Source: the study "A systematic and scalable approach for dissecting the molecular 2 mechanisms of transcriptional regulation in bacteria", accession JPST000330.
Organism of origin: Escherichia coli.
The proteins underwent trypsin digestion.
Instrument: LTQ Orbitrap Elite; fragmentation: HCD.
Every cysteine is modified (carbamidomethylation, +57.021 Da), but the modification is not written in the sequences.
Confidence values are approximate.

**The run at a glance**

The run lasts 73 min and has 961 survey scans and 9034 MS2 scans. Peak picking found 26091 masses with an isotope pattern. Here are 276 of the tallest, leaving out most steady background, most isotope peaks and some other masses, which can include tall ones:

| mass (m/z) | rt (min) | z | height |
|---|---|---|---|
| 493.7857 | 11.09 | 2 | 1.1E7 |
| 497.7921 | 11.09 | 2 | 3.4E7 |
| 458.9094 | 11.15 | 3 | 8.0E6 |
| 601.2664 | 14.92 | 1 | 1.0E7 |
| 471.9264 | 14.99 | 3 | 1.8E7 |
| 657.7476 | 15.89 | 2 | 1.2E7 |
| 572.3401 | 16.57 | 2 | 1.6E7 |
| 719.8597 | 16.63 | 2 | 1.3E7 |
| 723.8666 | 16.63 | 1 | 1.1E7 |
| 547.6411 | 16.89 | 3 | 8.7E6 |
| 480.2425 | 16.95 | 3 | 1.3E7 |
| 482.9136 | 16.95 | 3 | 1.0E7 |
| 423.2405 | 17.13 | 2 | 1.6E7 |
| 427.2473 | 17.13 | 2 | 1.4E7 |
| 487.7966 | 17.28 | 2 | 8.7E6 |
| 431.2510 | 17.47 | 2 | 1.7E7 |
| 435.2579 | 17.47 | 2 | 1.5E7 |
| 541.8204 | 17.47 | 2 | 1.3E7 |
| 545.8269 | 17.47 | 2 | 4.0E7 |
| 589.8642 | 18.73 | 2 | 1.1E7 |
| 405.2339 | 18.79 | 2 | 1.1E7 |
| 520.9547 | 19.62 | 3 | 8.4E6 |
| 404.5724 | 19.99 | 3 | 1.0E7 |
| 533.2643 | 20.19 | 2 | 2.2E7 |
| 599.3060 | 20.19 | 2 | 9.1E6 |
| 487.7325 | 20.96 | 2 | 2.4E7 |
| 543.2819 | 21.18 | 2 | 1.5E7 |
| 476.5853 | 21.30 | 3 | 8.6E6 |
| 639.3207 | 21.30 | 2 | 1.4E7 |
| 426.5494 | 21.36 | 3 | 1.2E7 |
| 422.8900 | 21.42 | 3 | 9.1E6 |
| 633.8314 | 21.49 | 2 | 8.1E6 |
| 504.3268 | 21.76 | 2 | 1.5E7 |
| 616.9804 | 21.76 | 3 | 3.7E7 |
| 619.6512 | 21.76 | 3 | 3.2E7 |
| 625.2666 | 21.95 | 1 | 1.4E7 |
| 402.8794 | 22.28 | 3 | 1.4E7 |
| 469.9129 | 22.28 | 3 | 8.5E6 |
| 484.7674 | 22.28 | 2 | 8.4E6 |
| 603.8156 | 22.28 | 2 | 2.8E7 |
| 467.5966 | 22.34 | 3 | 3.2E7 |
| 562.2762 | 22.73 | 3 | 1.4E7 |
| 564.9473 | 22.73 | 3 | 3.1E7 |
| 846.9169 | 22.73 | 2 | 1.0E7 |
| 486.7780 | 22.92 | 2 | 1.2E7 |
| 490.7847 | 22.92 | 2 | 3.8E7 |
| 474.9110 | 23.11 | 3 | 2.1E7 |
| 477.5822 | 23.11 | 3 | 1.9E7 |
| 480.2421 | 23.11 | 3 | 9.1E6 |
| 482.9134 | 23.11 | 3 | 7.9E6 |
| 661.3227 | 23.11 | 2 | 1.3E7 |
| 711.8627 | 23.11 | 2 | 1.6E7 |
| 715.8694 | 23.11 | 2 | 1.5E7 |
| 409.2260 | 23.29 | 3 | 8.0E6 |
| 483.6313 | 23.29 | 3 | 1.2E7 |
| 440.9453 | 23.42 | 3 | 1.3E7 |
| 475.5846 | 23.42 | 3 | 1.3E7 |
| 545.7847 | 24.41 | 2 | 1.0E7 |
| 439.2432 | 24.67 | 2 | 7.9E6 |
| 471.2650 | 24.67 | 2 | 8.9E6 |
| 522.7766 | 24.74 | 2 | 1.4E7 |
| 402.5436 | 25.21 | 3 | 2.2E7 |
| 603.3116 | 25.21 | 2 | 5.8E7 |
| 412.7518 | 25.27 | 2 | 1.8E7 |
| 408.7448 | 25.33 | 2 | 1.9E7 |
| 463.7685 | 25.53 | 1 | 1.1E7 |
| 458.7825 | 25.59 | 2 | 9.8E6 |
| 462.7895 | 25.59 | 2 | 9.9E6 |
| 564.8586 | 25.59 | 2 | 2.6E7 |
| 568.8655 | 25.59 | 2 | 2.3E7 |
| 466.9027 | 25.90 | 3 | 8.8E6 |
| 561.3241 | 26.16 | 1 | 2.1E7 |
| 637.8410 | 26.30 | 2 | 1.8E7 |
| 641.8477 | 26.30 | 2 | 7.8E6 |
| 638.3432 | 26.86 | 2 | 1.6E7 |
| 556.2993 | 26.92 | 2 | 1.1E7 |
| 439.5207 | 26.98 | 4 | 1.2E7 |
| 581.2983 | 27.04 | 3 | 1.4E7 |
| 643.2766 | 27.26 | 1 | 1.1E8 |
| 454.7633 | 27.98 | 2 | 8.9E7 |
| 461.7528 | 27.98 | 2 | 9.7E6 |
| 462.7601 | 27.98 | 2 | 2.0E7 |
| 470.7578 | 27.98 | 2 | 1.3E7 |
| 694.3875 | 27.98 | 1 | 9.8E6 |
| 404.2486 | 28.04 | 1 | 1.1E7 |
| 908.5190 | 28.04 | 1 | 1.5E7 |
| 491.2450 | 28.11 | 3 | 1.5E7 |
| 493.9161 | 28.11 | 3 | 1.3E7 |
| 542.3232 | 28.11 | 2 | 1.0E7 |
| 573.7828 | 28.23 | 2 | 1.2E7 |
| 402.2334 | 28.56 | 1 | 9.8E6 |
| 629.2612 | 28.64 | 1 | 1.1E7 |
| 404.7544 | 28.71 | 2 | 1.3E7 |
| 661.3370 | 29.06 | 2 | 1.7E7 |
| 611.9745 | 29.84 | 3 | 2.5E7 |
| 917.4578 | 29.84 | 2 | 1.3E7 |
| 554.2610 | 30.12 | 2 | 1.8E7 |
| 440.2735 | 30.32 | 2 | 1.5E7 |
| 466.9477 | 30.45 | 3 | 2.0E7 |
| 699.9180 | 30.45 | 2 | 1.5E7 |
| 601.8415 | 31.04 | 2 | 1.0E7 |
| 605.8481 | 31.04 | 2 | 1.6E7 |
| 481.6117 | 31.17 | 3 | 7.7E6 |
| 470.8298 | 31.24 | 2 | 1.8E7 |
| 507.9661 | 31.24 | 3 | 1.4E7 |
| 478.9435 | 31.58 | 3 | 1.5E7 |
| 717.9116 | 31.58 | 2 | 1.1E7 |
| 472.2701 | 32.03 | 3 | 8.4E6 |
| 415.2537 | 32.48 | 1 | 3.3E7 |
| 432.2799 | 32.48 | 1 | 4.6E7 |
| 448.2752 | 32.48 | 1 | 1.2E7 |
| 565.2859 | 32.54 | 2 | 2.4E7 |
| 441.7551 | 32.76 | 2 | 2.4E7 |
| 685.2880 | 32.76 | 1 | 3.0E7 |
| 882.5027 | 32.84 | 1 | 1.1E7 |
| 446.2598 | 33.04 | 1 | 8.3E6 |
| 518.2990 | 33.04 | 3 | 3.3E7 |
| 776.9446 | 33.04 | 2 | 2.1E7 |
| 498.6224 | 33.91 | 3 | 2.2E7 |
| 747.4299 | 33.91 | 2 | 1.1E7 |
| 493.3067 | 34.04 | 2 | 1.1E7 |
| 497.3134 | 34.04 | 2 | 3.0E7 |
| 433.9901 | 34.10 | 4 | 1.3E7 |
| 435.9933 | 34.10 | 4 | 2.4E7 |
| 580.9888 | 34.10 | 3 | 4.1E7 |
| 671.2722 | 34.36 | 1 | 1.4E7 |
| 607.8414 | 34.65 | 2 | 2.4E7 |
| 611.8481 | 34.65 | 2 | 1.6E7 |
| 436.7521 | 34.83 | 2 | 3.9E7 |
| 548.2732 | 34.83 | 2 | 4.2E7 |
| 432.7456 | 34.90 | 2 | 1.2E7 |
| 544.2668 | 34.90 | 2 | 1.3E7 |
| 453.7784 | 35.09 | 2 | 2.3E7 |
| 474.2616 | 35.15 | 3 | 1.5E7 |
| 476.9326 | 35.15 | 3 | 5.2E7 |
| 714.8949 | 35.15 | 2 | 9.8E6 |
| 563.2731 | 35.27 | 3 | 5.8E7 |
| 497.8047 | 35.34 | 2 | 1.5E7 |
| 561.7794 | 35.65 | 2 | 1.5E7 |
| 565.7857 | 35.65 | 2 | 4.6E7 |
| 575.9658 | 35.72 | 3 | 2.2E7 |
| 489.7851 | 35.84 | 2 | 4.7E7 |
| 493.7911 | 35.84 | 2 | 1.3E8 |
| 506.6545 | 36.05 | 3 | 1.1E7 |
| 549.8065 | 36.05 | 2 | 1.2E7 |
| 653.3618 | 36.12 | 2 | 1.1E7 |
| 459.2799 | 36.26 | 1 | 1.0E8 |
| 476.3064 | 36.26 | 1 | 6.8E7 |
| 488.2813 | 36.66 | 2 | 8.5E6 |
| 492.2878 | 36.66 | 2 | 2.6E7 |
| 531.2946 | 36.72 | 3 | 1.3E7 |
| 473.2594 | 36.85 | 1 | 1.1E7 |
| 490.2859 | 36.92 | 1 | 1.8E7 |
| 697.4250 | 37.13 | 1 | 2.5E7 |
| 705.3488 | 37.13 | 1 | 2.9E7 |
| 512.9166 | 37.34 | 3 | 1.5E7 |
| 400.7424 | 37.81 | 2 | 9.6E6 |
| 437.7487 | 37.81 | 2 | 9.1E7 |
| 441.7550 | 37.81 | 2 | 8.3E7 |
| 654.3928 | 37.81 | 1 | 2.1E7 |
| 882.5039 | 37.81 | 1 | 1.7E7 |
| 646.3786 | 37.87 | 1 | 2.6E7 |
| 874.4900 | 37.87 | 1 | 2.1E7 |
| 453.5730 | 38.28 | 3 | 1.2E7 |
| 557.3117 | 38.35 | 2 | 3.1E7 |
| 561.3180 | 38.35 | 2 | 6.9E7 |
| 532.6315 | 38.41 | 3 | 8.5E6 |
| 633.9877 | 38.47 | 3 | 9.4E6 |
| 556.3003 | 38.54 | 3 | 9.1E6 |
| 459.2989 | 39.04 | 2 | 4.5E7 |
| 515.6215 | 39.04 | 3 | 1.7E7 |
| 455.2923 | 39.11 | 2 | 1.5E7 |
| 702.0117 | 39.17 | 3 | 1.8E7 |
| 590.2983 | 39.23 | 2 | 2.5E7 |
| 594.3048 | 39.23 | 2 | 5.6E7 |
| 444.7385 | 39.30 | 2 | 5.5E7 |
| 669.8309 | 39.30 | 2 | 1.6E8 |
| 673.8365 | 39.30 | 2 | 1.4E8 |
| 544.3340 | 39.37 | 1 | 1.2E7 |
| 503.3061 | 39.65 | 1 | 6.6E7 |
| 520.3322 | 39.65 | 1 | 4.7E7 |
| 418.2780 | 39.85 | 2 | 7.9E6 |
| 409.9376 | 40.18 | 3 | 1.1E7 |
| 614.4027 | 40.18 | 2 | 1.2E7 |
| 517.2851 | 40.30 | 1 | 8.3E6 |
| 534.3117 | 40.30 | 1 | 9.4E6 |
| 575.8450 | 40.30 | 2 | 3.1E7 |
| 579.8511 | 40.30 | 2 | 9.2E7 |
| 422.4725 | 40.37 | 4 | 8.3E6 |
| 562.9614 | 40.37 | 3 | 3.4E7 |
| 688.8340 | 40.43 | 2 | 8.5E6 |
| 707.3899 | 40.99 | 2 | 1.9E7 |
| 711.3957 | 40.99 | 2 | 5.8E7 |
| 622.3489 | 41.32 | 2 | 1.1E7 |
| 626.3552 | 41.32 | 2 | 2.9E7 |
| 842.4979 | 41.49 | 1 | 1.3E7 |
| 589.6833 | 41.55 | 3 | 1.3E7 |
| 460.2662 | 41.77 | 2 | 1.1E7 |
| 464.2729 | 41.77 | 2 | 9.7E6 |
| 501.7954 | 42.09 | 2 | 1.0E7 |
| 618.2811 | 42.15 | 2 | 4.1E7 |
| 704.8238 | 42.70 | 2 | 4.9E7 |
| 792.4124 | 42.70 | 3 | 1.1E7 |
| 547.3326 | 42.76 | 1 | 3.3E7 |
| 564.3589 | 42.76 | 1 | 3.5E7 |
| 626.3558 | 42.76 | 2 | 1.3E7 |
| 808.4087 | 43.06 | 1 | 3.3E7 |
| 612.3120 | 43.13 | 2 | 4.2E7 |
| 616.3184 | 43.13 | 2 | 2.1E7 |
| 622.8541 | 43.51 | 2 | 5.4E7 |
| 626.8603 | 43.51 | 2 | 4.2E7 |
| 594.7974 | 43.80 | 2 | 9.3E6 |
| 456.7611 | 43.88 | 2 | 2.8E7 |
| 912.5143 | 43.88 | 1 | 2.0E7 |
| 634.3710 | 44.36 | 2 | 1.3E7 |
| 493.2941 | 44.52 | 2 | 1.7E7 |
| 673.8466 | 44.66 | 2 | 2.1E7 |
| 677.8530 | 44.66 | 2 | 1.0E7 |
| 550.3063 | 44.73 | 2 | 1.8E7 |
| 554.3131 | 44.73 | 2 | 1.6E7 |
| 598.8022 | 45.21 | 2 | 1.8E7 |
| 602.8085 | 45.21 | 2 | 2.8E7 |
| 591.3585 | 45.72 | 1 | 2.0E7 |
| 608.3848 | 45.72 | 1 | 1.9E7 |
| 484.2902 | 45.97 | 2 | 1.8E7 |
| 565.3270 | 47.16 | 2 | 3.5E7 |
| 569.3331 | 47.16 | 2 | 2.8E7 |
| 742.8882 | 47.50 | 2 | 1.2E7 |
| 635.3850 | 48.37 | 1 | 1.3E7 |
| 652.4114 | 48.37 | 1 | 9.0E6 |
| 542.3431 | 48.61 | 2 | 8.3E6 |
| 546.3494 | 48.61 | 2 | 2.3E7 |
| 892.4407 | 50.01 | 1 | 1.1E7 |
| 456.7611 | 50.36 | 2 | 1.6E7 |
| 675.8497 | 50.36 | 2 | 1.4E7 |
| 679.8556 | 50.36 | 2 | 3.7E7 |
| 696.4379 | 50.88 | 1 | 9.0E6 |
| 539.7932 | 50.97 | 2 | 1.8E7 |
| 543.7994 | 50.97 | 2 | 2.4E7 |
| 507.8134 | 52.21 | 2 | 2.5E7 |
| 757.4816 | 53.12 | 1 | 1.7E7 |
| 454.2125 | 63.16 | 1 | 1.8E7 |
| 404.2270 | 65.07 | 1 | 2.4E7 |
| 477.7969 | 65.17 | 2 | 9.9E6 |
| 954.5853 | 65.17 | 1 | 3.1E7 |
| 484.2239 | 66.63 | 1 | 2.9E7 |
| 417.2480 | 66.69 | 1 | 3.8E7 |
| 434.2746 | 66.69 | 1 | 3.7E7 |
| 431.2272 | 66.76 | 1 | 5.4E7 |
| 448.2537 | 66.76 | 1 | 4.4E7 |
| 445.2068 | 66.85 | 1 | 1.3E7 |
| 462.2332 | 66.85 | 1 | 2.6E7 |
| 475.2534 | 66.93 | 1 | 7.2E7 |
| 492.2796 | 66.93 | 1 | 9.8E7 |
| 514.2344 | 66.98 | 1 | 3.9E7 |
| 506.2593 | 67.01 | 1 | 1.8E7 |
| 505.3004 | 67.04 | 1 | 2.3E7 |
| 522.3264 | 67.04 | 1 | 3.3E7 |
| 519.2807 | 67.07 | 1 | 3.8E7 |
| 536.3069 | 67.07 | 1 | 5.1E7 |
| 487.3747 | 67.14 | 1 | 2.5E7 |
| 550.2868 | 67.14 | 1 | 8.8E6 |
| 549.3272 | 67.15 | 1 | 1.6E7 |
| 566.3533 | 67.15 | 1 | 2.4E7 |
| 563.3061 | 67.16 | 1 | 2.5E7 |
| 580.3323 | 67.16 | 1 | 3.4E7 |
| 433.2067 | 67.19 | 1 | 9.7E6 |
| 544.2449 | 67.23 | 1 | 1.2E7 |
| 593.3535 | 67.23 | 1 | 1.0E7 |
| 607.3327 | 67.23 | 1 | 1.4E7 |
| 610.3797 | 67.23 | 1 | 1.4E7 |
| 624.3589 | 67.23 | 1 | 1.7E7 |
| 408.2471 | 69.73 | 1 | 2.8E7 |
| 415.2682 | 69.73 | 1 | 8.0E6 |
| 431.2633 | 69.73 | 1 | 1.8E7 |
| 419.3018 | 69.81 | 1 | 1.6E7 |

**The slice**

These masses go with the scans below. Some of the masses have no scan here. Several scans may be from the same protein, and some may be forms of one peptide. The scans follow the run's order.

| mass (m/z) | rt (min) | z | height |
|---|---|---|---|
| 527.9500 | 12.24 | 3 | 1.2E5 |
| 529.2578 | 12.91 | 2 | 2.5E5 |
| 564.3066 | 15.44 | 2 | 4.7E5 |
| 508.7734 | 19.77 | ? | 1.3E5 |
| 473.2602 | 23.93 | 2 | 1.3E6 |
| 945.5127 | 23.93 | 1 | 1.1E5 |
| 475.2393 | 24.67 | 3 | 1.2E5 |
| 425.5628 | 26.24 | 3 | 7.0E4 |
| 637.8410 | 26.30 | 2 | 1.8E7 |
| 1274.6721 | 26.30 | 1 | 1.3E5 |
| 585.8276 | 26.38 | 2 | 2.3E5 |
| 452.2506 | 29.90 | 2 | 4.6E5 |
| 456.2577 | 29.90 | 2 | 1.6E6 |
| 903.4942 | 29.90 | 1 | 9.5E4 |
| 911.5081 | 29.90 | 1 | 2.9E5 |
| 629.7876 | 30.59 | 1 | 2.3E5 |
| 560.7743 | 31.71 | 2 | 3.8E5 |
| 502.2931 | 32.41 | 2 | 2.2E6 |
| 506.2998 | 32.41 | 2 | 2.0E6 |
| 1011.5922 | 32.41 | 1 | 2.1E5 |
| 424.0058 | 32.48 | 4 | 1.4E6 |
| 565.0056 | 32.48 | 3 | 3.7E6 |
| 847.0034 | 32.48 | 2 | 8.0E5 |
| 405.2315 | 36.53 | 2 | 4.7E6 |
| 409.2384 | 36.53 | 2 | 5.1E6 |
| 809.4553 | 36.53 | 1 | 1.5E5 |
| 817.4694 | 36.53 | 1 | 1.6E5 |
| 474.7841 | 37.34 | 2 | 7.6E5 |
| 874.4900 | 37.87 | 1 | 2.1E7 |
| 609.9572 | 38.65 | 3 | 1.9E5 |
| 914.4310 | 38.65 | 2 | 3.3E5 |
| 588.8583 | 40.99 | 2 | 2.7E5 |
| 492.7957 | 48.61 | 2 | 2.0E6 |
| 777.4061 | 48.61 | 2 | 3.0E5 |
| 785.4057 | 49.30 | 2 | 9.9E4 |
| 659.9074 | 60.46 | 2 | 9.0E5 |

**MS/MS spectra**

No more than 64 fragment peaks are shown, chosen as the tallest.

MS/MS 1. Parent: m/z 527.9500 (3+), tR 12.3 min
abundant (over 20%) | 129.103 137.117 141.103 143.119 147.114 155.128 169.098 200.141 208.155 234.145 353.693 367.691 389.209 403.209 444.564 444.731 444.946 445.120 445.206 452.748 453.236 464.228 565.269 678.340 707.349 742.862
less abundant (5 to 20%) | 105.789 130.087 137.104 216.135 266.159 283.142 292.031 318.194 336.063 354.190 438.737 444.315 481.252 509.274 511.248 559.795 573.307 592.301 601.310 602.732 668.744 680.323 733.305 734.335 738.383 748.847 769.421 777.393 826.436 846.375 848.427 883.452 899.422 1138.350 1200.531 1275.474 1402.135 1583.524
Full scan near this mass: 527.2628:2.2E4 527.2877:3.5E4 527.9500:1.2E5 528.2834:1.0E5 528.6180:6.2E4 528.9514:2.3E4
Peptide: PANARSHAVLTTESK 99%
From: Antitoxin PrlF (prlF, P15373)
Assignments: y1-H2O 129.103, y1-NH3 130.087, a2 141.103, y1 147.114, b2 169.098, y2-H2O 216.135, y2 234.145, b3 283.142, b4 354.190, b7 2+ 367.691, y7 2+ 389.209, b8 2+ 403.209, b9 2+ 452.748, y4 464.228, b10 2+ 509.274, b11 2+ 559.795, y5 565.269, b12-H2O 2+ 601.310, y6 678.340, y13 2+ 707.349

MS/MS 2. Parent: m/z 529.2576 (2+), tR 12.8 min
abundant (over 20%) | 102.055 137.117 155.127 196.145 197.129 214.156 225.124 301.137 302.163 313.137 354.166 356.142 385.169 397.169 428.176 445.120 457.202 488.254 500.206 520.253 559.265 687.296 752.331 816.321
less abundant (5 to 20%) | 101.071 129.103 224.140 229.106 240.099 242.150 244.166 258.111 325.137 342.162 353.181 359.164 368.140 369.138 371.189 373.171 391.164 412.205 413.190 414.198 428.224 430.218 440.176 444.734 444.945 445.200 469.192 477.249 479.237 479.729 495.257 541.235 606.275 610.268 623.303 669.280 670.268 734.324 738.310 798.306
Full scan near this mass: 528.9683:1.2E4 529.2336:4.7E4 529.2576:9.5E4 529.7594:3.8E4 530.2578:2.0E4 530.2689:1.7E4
Peptide: QLEQEQM[+15.9949]K[+8.0142] 99%
From: Large ribosomal subunit protein bL19 (rplS, P0A7K8)
Assignments: a1 101.071, immonium E 102.055, y1-H2O 137.117, y1 155.127, a2 214.156, b2-H2O 224.140, b2-NH3 225.124, b2 242.150, y2 302.163, b3-H2O 353.181, b3-NH3 354.166, b3 371.189, y3-H2O 412.205, y3-NH3 413.190, y3 430.218, parent-H2O 2+ 520.253, y4 559.265

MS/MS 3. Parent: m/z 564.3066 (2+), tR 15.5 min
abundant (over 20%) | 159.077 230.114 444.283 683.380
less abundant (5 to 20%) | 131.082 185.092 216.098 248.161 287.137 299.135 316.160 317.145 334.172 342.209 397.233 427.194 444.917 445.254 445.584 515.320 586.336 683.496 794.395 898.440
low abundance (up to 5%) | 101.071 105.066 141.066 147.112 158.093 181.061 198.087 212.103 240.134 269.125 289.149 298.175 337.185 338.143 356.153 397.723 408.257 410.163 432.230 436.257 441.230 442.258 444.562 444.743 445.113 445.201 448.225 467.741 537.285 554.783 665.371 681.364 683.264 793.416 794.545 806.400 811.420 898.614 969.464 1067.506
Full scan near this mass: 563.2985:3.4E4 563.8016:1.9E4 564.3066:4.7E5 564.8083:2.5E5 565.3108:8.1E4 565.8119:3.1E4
Peptide: SAASQPAAPVTK 99%
From: Negative modulator of initiation of replication (seqA, P0AFY8)
Assignments: immonium Q 101.071, a2 131.082, b2-H2O 141.066, y1 147.112, b2 159.077, SQ-H2O internal 198.087, b3-H2O 212.103, SQ internal 216.098, b3 230.114, PAA internal 240.134, y2 248.161, ASQ-H2O internal 269.125, ASQ internal 287.137, a4 289.149, PVT internal 298.175, b4-H2O 299.135, b4 317.145, PAAP internal 337.185, y7 2+ 342.209, y8-H2O 2+ 397.233, y8-NH3 2+ 397.723, b5-H2O 427.194, PAAPV internal 436.257, y4 444.283, b5 445.201, y5 515.320

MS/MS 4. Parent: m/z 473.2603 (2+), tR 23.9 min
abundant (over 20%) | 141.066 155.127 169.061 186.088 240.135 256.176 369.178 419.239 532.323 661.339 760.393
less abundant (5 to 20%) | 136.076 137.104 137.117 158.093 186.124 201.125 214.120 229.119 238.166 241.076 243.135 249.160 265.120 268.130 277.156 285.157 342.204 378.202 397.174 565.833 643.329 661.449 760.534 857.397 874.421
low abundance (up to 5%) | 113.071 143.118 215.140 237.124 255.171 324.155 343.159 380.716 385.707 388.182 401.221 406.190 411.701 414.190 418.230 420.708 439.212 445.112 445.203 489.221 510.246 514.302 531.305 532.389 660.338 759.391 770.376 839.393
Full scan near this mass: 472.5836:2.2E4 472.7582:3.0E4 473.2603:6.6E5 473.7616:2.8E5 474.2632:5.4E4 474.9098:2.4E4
Peptide: ANVEIYTK[+8.0142] 99%
From: Glutaredoxin 3 (grxC, P0AC64)
Assignments: immonium Y 136.076, y1-H2O 137.117, y1 155.127, a2 158.093, b2-NH3 169.061, b2 186.088, NV-CO internal 186.124, VE-CO internal 201.125, NV internal 214.120, EI-CO internal 215.140, VE internal 229.119, YT-CO internal 237.124, y2-H2O 238.166, EI internal 243.135, IY-CO internal 249.160, y2 256.176, YT internal 265.120, b3-NH3 268.130, IY internal 277.156, b3 285.157, VEI internal 342.204, NVE internal 343.159, IYT internal 378.202, b4-NH3 397.174, y3 419.239, y4 532.323

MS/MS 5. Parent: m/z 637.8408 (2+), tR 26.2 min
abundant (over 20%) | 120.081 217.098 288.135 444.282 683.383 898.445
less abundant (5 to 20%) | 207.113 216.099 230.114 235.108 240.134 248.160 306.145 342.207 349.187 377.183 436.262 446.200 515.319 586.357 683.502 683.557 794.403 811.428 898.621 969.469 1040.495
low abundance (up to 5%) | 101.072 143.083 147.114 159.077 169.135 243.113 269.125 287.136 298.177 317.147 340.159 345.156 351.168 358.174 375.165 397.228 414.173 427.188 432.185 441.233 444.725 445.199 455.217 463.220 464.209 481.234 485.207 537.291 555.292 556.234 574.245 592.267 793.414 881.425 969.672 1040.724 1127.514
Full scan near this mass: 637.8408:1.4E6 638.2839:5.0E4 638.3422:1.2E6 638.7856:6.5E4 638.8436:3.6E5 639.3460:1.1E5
Against scan 3, this peptide measures about 147.07 Da heavier. Recurring here: that scan's y1, y2, y4, y5 and y7 2+. Moved by the same mass: that scan's b2 to 306.145 (b3 here), b3 to 377.183 (b4 here), b4 to 464.209 (b5 here), b5 to 592.267 (b6 here).
Peptide: FSAASQPAAPVTK 99%
From: Negative modulator of initiation of replication (seqA, P0AFY8)
Assignments: immonium Q 101.072, immonium F 120.081, AA internal 143.083, y1 147.114, SA internal 159.077, a2 207.113, SQ internal 216.099, b2-H2O 217.098, SAA internal 230.114, b2 235.108, PAA internal 240.134, y2 248.160, ASQ-H2O internal 269.125, ASQ internal 287.136, b3-H2O 288.135, PVT internal 298.177, b3 306.145, SAAS internal 317.147, y7 2+ 342.207, a4 349.187, AASQ internal 358.174, b4 377.183, y8-H2O 2+ 397.228, PAAPV internal 436.262, y4 444.282, b5-H2O 446.200, b5 464.209, y5 515.319, y6 586.357, b6 592.267

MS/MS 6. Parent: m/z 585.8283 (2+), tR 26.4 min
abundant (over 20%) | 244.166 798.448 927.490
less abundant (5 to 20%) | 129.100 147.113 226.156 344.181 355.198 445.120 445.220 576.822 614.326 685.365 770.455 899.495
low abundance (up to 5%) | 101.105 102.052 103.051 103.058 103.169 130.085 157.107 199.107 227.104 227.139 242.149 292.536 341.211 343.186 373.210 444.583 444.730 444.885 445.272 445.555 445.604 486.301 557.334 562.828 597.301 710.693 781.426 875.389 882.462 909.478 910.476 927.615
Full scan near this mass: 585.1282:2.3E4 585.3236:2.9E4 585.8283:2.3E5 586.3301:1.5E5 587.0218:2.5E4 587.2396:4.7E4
Peptide: RTLGADALEPK 99%
From: Energy-dependent translational throttle protein EttA (ettA, P0A9W4)
Assignments: immonium K 101.105, immonium E 102.052, y1-H2O 129.100, y1-NH3 130.085, y1 147.113, EP-CO internal 199.107, y2-H2O 226.156, EP internal 227.104, y2-NH3 227.139, LGA internal 242.149, y2 244.166, b7 2+ 343.186, y3-H2O 355.198, y3 373.210, y5 557.334, parent-H2O 2+ 576.822, b6-NH3 597.301, b6 614.326, b7 685.365, a8 770.455, b8-NH3 781.426, b8 798.448, a9 899.495, b9-H2O 909.478, b9 927.490

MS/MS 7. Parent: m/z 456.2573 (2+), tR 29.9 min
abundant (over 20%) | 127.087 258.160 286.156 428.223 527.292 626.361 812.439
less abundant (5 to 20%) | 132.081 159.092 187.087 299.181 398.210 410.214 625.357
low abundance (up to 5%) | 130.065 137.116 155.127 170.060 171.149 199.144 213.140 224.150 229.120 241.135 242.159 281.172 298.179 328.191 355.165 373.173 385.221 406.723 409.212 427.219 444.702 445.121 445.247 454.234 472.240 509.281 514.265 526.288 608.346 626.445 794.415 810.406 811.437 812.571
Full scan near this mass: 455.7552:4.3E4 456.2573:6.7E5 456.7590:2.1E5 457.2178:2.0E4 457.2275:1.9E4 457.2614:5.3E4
Peptide: VWVVEGSK[+8.0142] 99%
From: Large ribosomal subunit protein bL19 (rplS, P0A7K8)
Assignments: y1-H2O 137.116, y1 155.127, immonium W 159.092, VV-CO internal 171.149, VV internal 199.144, y2-H2O 224.150, VE internal 229.120, y2 242.159, a2 258.160, y3-H2O 281.172, b2 286.156, y3 299.181, VVE internal 328.191, VEGS internal 373.173, b3 385.221, y7-NH3 2+ 398.210, y7 2+ 406.723, y4-H2O 410.214, y4 428.223, y5-H2O 509.281, WVVE internal 514.265, y5 527.292, y6-H2O 608.346, y6 626.361, y7 812.439

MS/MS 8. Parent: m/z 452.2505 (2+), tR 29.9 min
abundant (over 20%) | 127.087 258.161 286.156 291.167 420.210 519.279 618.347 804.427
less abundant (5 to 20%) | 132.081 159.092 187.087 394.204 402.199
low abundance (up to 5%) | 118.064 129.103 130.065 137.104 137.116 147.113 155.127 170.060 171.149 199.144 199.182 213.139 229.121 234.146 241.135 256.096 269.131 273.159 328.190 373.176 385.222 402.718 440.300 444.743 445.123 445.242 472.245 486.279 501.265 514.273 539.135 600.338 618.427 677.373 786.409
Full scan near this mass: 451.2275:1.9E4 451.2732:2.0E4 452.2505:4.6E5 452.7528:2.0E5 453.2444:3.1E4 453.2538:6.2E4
Compared with scan 7, this peptide measures about 8.01 Da lighter. Shared peaks include scan 7's b2 and b3. Moved by the same mass: scan 7's y1 to 147.113, y2 to 234.146, y3 to 291.167, y4 to 420.210, y5 to 519.279.
Peptide: VWVVEGSK 99%
From: Large ribosomal subunit protein bL19 (rplS, P0A7K8)
Assignments: y1-H2O 129.103, y1 147.113, immonium W 159.092, VV-CO internal 171.149, VV internal 199.144, VE internal 229.121, y2 234.146, a2 258.161, y3-H2O 273.159, b2 286.156, y3 291.167, VVE internal 328.190, VEGS internal 373.176, b3 385.222, y7-NH3 2+ 394.204, y4-H2O 402.199, y7 2+ 402.718, y4 420.210, y5-H2O 501.265, WVVE internal 514.273, y5 519.279, y6-H2O 600.338, y6 618.347, y7-H2O 786.409, y7 804.427

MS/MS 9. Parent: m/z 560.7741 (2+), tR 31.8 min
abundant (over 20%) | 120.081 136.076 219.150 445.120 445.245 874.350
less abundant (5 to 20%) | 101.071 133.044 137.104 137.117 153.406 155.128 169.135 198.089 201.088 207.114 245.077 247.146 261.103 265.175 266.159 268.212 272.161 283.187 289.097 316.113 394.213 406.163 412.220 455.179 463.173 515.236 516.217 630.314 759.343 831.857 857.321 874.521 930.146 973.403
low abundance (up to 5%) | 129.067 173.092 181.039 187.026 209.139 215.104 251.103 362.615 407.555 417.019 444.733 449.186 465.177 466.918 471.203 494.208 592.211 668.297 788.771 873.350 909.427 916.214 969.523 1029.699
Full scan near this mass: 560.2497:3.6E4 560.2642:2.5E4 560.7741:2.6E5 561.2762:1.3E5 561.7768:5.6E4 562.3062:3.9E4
Peptide: FVDEAFEQK[+8.0142] 95%
From: Protein-L-isoaspartate O-methyltransferase (pcm, P0A7A6)
Assignments: immonium Q 101.071, immonium F 120.081, y1-H2O 137.117, y1 155.128, a2 219.150, b2 247.146, y2-H2O 265.175, y2-NH3 266.159, y2 283.187, DEA internal 316.113, y3-H2O 394.213

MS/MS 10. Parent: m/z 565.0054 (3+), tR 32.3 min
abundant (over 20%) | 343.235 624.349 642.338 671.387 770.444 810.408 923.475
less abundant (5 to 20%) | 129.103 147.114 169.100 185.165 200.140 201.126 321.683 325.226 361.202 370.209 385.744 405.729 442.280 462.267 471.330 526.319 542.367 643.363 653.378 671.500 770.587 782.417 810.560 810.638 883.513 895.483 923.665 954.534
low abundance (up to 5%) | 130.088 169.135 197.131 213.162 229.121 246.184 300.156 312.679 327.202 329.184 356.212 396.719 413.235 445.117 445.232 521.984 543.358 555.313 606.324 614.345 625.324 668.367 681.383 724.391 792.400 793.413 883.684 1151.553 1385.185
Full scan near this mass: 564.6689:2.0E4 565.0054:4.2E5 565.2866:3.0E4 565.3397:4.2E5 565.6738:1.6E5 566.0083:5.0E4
Peptide: EVRVASPAIVEAKPVK 99%
From: Negative modulator of initiation of replication (seqA, P0AFY8)
Assignments: y1-H2O 129.103, y1-NH3 130.088, y1 147.114, PA internal 169.100, PV-CO internal 169.135, IV-CO internal 185.165, PV internal 197.131, AK internal 200.140, a2 201.126, IV internal 213.162, b2 229.121, y2 246.184, VEA internal 300.156, b6-H2O 2+ 312.679, b6 2+ 321.683, y3-H2O 325.226, y6-H2O 2+ 327.202, EAK internal 329.184, y3 343.235, b7-H2O 2+ 361.202, b7 2+ 370.209, y7 2+ 385.744, b8-H2O 2+ 396.719, b8 2+ 405.729, AIVE internal 413.235, y8 2+ 442.280, b9 2+ 462.267, y4 471.330, y15 3+ 521.984, y10 2+ 526.319, y5 542.367, b5 555.313, b6-H2O 624.349, b6-NH3 625.324, b6 642.338, y6-H2O 653.378, y6 671.387, b14 2+ 724.391, b8-NH3 793.413

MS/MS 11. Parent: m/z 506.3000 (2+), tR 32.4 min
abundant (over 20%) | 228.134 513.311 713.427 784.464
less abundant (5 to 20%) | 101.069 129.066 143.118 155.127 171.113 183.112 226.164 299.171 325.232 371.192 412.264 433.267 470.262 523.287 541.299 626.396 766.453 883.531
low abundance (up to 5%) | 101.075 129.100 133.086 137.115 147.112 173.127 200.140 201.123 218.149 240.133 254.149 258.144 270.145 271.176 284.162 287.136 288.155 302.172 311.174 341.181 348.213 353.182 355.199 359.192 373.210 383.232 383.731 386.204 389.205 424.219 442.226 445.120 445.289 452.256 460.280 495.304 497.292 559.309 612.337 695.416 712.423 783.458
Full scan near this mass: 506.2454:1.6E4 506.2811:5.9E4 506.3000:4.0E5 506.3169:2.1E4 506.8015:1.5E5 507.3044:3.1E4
Peptide: GAVASLTSVAK[+8.0142] 99%
From: Formate acetyltransferase 1 (pflB, P09373) (or a close relative)
Assignments: a2 101.069, b2 129.066, y1-H2O 137.115, AV-CO internal 143.118, y1 155.127, AV internal 171.113, SL-CO internal 173.127, SL-H2O internal 183.112, a3 200.140, SL internal 201.123, y2 226.164, b3 228.134, VAS-H2O internal 240.133, VAS internal 258.144, TSV-H2O internal 270.145, a4 271.176, SLT-H2O internal 284.162, TSV internal 288.155, b4 299.171, SLT internal 302.172, y3 325.232, y7-H2O 2+ 348.213, TSVA internal 359.192, ASLT internal 373.210, y8-H2O 2+ 383.731, b5 386.204, SLTS internal 389.205, y4 412.264, y9-H2O 2+ 433.267, y5-H2O 495.304, parent-H2O 2+ 497.292, y5 513.311, y6 626.396, y7-H2O 695.416, y7 713.427, y8-H2O 766.453, y8 784.464, y9 883.531

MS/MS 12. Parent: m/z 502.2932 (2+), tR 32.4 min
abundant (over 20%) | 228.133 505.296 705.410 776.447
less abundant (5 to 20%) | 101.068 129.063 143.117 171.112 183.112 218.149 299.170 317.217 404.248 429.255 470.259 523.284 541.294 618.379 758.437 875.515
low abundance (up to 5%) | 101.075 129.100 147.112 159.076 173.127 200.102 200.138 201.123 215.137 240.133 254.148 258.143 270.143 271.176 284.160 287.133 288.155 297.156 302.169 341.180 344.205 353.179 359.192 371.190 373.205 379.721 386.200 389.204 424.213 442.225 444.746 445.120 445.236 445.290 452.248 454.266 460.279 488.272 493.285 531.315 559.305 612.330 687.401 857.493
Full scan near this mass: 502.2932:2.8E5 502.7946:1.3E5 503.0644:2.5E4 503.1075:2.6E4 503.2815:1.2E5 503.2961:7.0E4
Compared with scan 11, this peptide measures about 8.01 Da lighter. The peaks in common include that scan's b2, b3, b4 and b5. Shifted by that mass: that scan's y1 to 147.112, y2 to 218.149, y3 to 317.217, y4 to 404.248, y5 to 505.296.
Peptide: GAVASLTSVAK 99%
From: Formate acetyltransferase 1 (pflB, P09373) (or a close relative)
Assignments: a2 101.068, b2 129.063, y1-H2O 129.100, AV-CO internal 143.117, y1 147.112, AS internal 159.076, AV internal 171.112, a3 200.138, y2-NH3 201.123, LT internal 215.137, y2 218.149, b3 228.133, VAS-H2O internal 240.133, VAS internal 258.143, TSV-H2O internal 270.143, a4 271.176, SLT-H2O internal 284.160, TSV internal 288.155, b4 299.170, SLT internal 302.169, y3 317.217, y7-H2O 2+ 344.205, TSVA internal 359.192, ASLT internal 373.205, y8-H2O 2+ 379.721, b5 386.200, SLTS internal 389.204, y4 404.248, y9-H2O 2+ 429.255, y5-NH3 488.272, parent-H2O 2+ 493.285, y5 505.296, y6 618.379, y7-H2O 687.401, y7 705.410, y8-H2O 758.437, y8 776.447, y9 875.515

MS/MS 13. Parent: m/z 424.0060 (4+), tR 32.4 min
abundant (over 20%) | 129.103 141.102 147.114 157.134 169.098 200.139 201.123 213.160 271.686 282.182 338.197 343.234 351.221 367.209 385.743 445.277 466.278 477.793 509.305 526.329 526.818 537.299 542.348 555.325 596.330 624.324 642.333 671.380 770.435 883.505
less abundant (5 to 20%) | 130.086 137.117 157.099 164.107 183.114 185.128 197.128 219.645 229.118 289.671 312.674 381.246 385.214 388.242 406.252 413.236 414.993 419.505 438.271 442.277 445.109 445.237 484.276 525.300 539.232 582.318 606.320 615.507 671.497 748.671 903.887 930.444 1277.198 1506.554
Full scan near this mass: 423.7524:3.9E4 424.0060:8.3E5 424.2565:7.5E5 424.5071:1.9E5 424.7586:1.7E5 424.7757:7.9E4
The same neutral mass as scan 10, in a different charge state and at about the same time. Recurring here: scan 10's b2, b5, b6, y1, y3, y7 2+, y8 2+ and y10 2+.
Peptide: EVRVASPAIVEAKPVK 99%
From: Negative modulator of initiation of replication (seqA, P0AFY8)
Assignments: y1-H2O 129.103, y1-NH3 130.086, PA-CO internal 141.102, y1 147.114, AI-CO internal 157.134, PA internal 169.098, AI internal 185.128, PV internal 197.128, AK internal 200.139, a2 201.123, IV internal 213.160, b2 229.118, y5 2+ 271.686, PAI internal 282.182, b6-H2O 2+ 312.674, y3 343.234, y10 3+ 351.221, b3-H2O 367.209, PAIV internal 381.246, b3 385.214, y7 2+ 385.743, AIVE internal 413.236, parent-H2O 4+ 419.505, y8 2+ 442.277, b4-H2O 466.278, y9 2+ 477.793, b4 484.276, y10 2+ 526.329, b5-H2O 537.299, y5 542.348, b5 555.325, b6-H2O 624.324, b6 642.333

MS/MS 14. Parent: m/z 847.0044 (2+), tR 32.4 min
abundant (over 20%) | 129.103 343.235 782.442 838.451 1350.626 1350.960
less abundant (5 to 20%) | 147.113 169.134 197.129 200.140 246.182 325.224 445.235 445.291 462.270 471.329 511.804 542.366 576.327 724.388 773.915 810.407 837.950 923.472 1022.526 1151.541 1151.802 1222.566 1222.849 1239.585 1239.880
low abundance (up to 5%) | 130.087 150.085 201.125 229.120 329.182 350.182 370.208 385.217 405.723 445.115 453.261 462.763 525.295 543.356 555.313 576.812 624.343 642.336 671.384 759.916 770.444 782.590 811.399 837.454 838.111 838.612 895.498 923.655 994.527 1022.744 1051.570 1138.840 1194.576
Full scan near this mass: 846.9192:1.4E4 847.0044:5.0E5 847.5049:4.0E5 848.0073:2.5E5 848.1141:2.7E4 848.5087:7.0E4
The same neutral mass as scan 10, in a different charge state and at about the same time. The peaks in common include that scan's b5, b8 2+, b9 2+, y1, y2, y3, y4 and y5.
Peptide: EVRVASPAIVEAKPVK 99%
From: Negative modulator of initiation of replication (seqA, P0AFY8)
Assignments: y1-H2O 129.103, y1-NH3 130.087, y1 147.113, a2 201.125, b2 229.120, y2 246.182, y3-H2O 325.224, EAK internal 329.182, y3 343.235, b3 385.217, b8 2+ 405.723, b9-H2O 2+ 453.261, b9 2+ 462.270, y4 471.329, b10 2+ 511.804, y5 542.366, b5 555.313, b11 2+ 576.327, b6-H2O 624.343

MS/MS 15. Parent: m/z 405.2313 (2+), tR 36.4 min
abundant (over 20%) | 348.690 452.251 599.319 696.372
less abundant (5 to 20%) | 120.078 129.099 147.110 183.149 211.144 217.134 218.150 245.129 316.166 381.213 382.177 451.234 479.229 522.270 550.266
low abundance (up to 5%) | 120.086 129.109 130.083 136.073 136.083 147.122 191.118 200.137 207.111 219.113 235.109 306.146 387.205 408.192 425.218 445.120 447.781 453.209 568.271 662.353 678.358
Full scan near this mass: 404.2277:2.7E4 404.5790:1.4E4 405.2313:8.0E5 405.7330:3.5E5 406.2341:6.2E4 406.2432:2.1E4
Peptide: LPFAYAK 99%
From: Formate acetyltransferase 1 (pflB, P09373)
Assignments: y1-H2O 129.099, a2 183.149, FA-CO internal 191.118, y2-H2O 200.137, AY-CO internal 207.111, b2 211.144, PF-CO internal 217.134, y2 218.150, FA internal 219.113, AY internal 235.109, PF internal 245.129, AYA internal 306.146, PFA internal 316.166, y6 2+ 348.690, y3 381.213, FAY internal 382.177, y4 452.251, FAYA internal 453.209, PFAY internal 479.229, PFAYA internal 550.266, y5 599.319, y6 696.372

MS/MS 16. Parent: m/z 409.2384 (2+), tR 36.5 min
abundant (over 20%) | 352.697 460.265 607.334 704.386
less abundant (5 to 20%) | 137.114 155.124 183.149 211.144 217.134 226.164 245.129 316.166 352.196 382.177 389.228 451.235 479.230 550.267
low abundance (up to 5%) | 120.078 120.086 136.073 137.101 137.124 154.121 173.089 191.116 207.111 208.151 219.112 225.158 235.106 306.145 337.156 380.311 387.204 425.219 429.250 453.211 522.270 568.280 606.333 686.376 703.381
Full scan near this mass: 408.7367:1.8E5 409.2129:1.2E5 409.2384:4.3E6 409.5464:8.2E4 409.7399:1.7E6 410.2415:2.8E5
Against scan 15, this peptide measures about 8.01 Da heavier. The peaks in common include scan 15's b2. Moved by the same mass: that scan's y2 to 226.164, y3 to 389.228, y4 to 460.265, y5 to 607.334, y6 to 704.386.
Peptide: LPFAYAK[+8.0142] 99%
From: Formate acetyltransferase 1 (pflB, P09373)
Assignments: y1-H2O 137.114, a2 183.149, FA-CO internal 191.116, AY-CO internal 207.111, y2-H2O 208.151, b2 211.144, PF-CO internal 217.134, FA internal 219.112, y2 226.164, AY internal 235.106, PF internal 245.129, AYA internal 306.145, PFA internal 316.166, y6 2+ 352.697, FAY internal 382.177, y3 389.228, b4 429.250, FAYA internal 453.211, y4 460.265, PFAY internal 479.230, PFAYA internal 550.267, y5 607.334, y6 704.386

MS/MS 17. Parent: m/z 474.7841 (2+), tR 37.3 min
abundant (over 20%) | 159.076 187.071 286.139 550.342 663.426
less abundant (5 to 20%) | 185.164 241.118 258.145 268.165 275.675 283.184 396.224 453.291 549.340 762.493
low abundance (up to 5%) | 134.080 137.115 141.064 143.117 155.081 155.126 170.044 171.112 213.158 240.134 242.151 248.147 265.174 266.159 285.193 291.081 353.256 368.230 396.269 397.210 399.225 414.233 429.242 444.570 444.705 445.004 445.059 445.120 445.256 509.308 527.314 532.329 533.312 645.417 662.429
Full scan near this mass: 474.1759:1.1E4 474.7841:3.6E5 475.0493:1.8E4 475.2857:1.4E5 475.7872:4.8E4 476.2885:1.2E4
Peptide: DAVIPGLQK[+8.0142] 99%
From: Protein YihD (yihD, P0ADQ1)
Assignments: y1-H2O 137.115, AV-CO internal 143.117, PG internal 155.081, y1 155.126, a2 159.076, AV internal 171.112, VI-CO internal 185.164, b2 187.071, VI internal 213.158, LQ internal 242.151, a3 258.145, y2-H2O 265.174, y2-NH3 266.159, IPG internal 268.165, y5 2+ 275.675, y2 283.184, b3 286.139, PGLQ internal 396.224, y3 396.269, b4 399.225, y4 453.291, y5-NH3 533.312, y5 550.342, y6 663.426, y7 762.493

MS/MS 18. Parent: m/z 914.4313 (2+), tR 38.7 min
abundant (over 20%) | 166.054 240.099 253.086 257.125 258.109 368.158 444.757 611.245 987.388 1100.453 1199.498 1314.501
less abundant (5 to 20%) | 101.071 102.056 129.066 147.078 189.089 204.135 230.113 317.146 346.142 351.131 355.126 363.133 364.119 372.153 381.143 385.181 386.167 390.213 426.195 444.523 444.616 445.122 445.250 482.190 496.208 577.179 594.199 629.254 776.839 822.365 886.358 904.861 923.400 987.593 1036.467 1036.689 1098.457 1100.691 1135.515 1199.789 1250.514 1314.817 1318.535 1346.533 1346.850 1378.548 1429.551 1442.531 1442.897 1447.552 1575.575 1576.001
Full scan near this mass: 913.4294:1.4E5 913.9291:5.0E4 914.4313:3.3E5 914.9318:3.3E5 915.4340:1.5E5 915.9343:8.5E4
Peptide: EQQQDVITRTFTQSM[+15.9949] 90%
From: Formate acetyltransferase 1 (pflB, P09373)
Assignments: immonium Q 101.071, a1 102.056, y1 166.054, y2-CH4SO 189.089, a2 230.113, b2-H2O 240.099, y2 253.086, b2 258.109, y3-CH4SO 317.146, y3-H2O 363.133, y3-NH3 364.119, b3-H2O 368.158, QQD internal 372.153, y3 381.143, QQQ internal 385.181, b3 386.167, y4 482.190, b5-H2O 611.245, b5 629.254

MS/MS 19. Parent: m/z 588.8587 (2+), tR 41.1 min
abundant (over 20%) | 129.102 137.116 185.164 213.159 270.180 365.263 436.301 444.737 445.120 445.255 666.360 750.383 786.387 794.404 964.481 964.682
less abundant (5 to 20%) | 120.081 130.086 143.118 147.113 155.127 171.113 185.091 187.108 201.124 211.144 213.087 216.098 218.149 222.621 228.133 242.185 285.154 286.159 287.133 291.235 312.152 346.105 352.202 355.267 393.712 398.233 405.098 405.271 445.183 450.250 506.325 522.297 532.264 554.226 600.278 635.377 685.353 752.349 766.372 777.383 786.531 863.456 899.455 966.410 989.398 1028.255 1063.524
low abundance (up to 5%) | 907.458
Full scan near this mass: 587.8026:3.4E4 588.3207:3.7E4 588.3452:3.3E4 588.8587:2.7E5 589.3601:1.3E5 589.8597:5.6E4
Peptide: IVGLQTEAPLK[+8.0142] 99%
From: Formate acetyltransferase 1 (pflB, P09373)
Assignments: y1-H2O 137.116, y1 155.127, a2 185.164, b2 213.159, a3 242.185, b3 270.180, y3 365.263, VGLQ internal 398.233, y4 436.301

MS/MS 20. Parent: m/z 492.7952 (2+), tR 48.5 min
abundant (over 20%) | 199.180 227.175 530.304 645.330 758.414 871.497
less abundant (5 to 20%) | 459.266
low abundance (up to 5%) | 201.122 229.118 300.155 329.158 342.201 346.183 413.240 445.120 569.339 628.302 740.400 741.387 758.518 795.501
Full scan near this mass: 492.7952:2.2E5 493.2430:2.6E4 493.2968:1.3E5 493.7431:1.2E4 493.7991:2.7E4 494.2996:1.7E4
Peptide: LLLDALRNG 99%
From: dITP/XTP pyrophosphatase (rdgB, Q8XCU5)
Assignments: a2 199.180, LD-CO internal 201.122, b2 227.175, LD internal 229.118, LDA internal 300.155, y3-NH3 329.158, LLD internal 342.201, y3 346.183, LLDA internal 413.240, y4 459.266, y5 530.304, y6-NH3 628.302, y6 645.330, y7-H2O 740.400, y7-NH3 741.387, y7 758.414, b7 795.501, y8 871.497

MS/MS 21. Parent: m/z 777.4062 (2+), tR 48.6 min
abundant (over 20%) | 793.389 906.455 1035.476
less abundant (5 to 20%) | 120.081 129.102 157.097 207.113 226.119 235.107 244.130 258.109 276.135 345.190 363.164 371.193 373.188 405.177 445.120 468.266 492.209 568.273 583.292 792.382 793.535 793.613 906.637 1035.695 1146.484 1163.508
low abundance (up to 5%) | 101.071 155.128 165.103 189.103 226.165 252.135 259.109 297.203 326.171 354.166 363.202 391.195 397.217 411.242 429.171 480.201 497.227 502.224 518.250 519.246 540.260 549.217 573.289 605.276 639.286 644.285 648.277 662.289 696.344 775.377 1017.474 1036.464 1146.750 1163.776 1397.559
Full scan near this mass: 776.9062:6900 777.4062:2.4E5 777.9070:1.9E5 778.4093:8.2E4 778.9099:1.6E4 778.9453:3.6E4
Peptide: GVSFQELPIDGNAAK[+8.0142] 99%
From: Glutaredoxin 3 (grxC, P0AC64)
Assignments: immonium Q 101.071, immonium F 120.081, a2 129.102, y1 155.128, b2 157.097, b3-H2O 226.119, y2 226.165, b3 244.130, y3 297.203, PID internal 326.171, SFQ internal 363.164, a4 363.202, QEL internal 371.193, b4-H2O 373.188, b4 391.195, y8 2+ 397.217, FQE internal 405.177, y4 411.242, y5 468.266, SFQE internal 492.209, b5-NH3 502.224, b5 519.246, PIDGNA internal 568.273, y11-H2O 2+ 573.289, y6 583.292, b6 648.277

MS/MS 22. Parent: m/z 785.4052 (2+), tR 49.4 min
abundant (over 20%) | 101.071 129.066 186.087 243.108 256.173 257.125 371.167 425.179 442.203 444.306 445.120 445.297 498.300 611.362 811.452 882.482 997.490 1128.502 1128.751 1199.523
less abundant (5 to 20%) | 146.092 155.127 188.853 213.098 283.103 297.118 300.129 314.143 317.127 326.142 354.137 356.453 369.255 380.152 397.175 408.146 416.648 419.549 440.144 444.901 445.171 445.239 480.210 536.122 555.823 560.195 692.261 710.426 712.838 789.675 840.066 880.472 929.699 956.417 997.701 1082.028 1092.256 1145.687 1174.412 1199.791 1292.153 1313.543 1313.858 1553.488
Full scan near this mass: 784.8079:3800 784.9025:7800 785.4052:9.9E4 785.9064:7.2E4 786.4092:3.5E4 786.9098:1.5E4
Peptide: AGQNAMDATVLEITK[+8.0142] 99%
From: RNA chaperone ProQ (proQ, Q8XCM4)
Assignments: a2 101.071, b2 129.066, y1 155.127, y2 256.173, b3 257.125, GQN internal 300.129, QNA internal 314.143, NAM internal 317.127, b4-NH3 354.137, y3 369.255, b4 371.167, b5-NH3 425.179, b5 442.203, y4 498.300

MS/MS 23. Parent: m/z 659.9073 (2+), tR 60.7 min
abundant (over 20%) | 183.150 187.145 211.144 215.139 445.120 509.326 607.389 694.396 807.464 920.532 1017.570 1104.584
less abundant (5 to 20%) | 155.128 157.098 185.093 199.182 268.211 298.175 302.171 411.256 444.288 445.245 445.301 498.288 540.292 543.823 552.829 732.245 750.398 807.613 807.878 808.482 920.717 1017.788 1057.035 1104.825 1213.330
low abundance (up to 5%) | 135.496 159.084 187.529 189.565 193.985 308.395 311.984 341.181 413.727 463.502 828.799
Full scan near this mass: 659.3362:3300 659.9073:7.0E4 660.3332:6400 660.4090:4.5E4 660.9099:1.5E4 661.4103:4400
Peptide: TISPLISPELLK[+8.0142] 99%
From: L-fucose mutarotase (fucU, P0AEP0)
Assignments: y1 155.128, SP-CO internal 157.098, PL-CO internal 183.150, SP internal 185.093, a2 187.145, PL internal 211.144, b2 215.139, y2 268.211, ISP internal 298.175, b3 302.171, ISPL internal 411.256, y9 2+ 509.326, y5 607.389

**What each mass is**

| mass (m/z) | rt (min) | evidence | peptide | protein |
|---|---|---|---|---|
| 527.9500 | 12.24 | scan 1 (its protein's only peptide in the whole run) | PANARSHAVLTTESK | prlF (rests on one peptide) |
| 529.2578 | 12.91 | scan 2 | QLEQEQM[+15.9949]K[+8.0142] | rplS |
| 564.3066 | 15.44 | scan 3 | SAASQPAAPVTK | seqA |
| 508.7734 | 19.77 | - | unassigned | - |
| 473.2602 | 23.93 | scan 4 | ANVEIYTK[+8.0142] | grxC |
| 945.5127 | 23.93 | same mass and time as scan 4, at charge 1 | ANVEIYTK[+8.0142] | grxC |
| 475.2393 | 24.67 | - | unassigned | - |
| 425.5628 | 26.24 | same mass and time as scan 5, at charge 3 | FSAASQPAAPVTK | seqA |
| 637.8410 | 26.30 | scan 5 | FSAASQPAAPVTK | seqA |
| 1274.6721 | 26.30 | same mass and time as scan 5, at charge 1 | FSAASQPAAPVTK | seqA |
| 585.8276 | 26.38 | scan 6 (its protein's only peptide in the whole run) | RTLGADALEPK | ettA (rests on one peptide) |
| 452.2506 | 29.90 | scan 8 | VWVVEGSK | rplS |
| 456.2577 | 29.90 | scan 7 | VWVVEGSK[+8.0142] | rplS |
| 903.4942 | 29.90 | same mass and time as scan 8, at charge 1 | VWVVEGSK | rplS |
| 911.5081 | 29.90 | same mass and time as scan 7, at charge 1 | VWVVEGSK[+8.0142] | rplS |
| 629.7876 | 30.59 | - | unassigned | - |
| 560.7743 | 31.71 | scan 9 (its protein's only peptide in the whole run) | FVDEAFEQK[+8.0142] | pcm (rests on one peptide) |
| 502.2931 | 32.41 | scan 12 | GAVASLTSVAK | pflB (or a close relative) |
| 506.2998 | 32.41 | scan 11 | GAVASLTSVAK[+8.0142] | pflB (or a close relative) |
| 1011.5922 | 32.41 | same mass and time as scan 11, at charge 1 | GAVASLTSVAK[+8.0142] | pflB (or a close relative) |
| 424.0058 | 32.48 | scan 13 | EVRVASPAIVEAKPVK | seqA |
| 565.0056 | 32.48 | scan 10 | EVRVASPAIVEAKPVK | seqA |
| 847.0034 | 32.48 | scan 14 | EVRVASPAIVEAKPVK | seqA |
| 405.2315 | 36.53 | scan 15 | LPFAYAK | pflB |
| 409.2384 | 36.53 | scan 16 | LPFAYAK[+8.0142] | pflB |
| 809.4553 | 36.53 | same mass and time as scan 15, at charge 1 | LPFAYAK | pflB |
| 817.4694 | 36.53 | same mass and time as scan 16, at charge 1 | LPFAYAK[+8.0142] | pflB |
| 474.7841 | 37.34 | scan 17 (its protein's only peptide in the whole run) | DAVIPGLQK[+8.0142] | yihD (rests on one peptide) |
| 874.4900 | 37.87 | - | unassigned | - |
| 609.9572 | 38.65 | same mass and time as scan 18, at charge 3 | EQQQDVITRTFTQSM[+15.9949] | pflB |
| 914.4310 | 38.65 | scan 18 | EQQQDVITRTFTQSM[+15.9949] | pflB |
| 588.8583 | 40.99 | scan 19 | IVGLQTEAPLK[+8.0142] | pflB |
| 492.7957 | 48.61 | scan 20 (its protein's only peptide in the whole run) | LLLDALRNG | rdgB (rests on one peptide) |
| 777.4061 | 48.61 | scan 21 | GVSFQELPIDGNAAK[+8.0142] | grxC |
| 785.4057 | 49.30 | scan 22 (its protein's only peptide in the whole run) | AGQNAMDATVLEITK[+8.0142] | proQ (rests on one peptide) |
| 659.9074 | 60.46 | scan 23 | TISPLISPELLK[+8.0142] | fucU |

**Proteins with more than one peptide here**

- Scans 2, 7 and 8: 2 peptides of Large ribosomal subunit protein bL19 (rplS, P0A7K8). These scans cover residues 7-14 and 30-37 of its 115 residues.
- Scans 3, 5, 10, 13 and 14: 3 peptides of Negative modulator of initiation of replication (seqA, P0AFY8). These scans cover residues 35-63 of its 181 residues.
- Scans 4 and 21: 2 peptides of Glutaredoxin 3 (grxC, P0AC64). These scans cover residues 2-9 and 26-40 of its 83 residues.
- Scans 11, 12, 15, 16, 18 and 19: 4 peptides of Formate acetyltransferase 1 (pflB, P09373). These scans cover residues 97-107, 644-661 and 746-760 of its 760 residues. 1 of the peptides could also come from a close relative.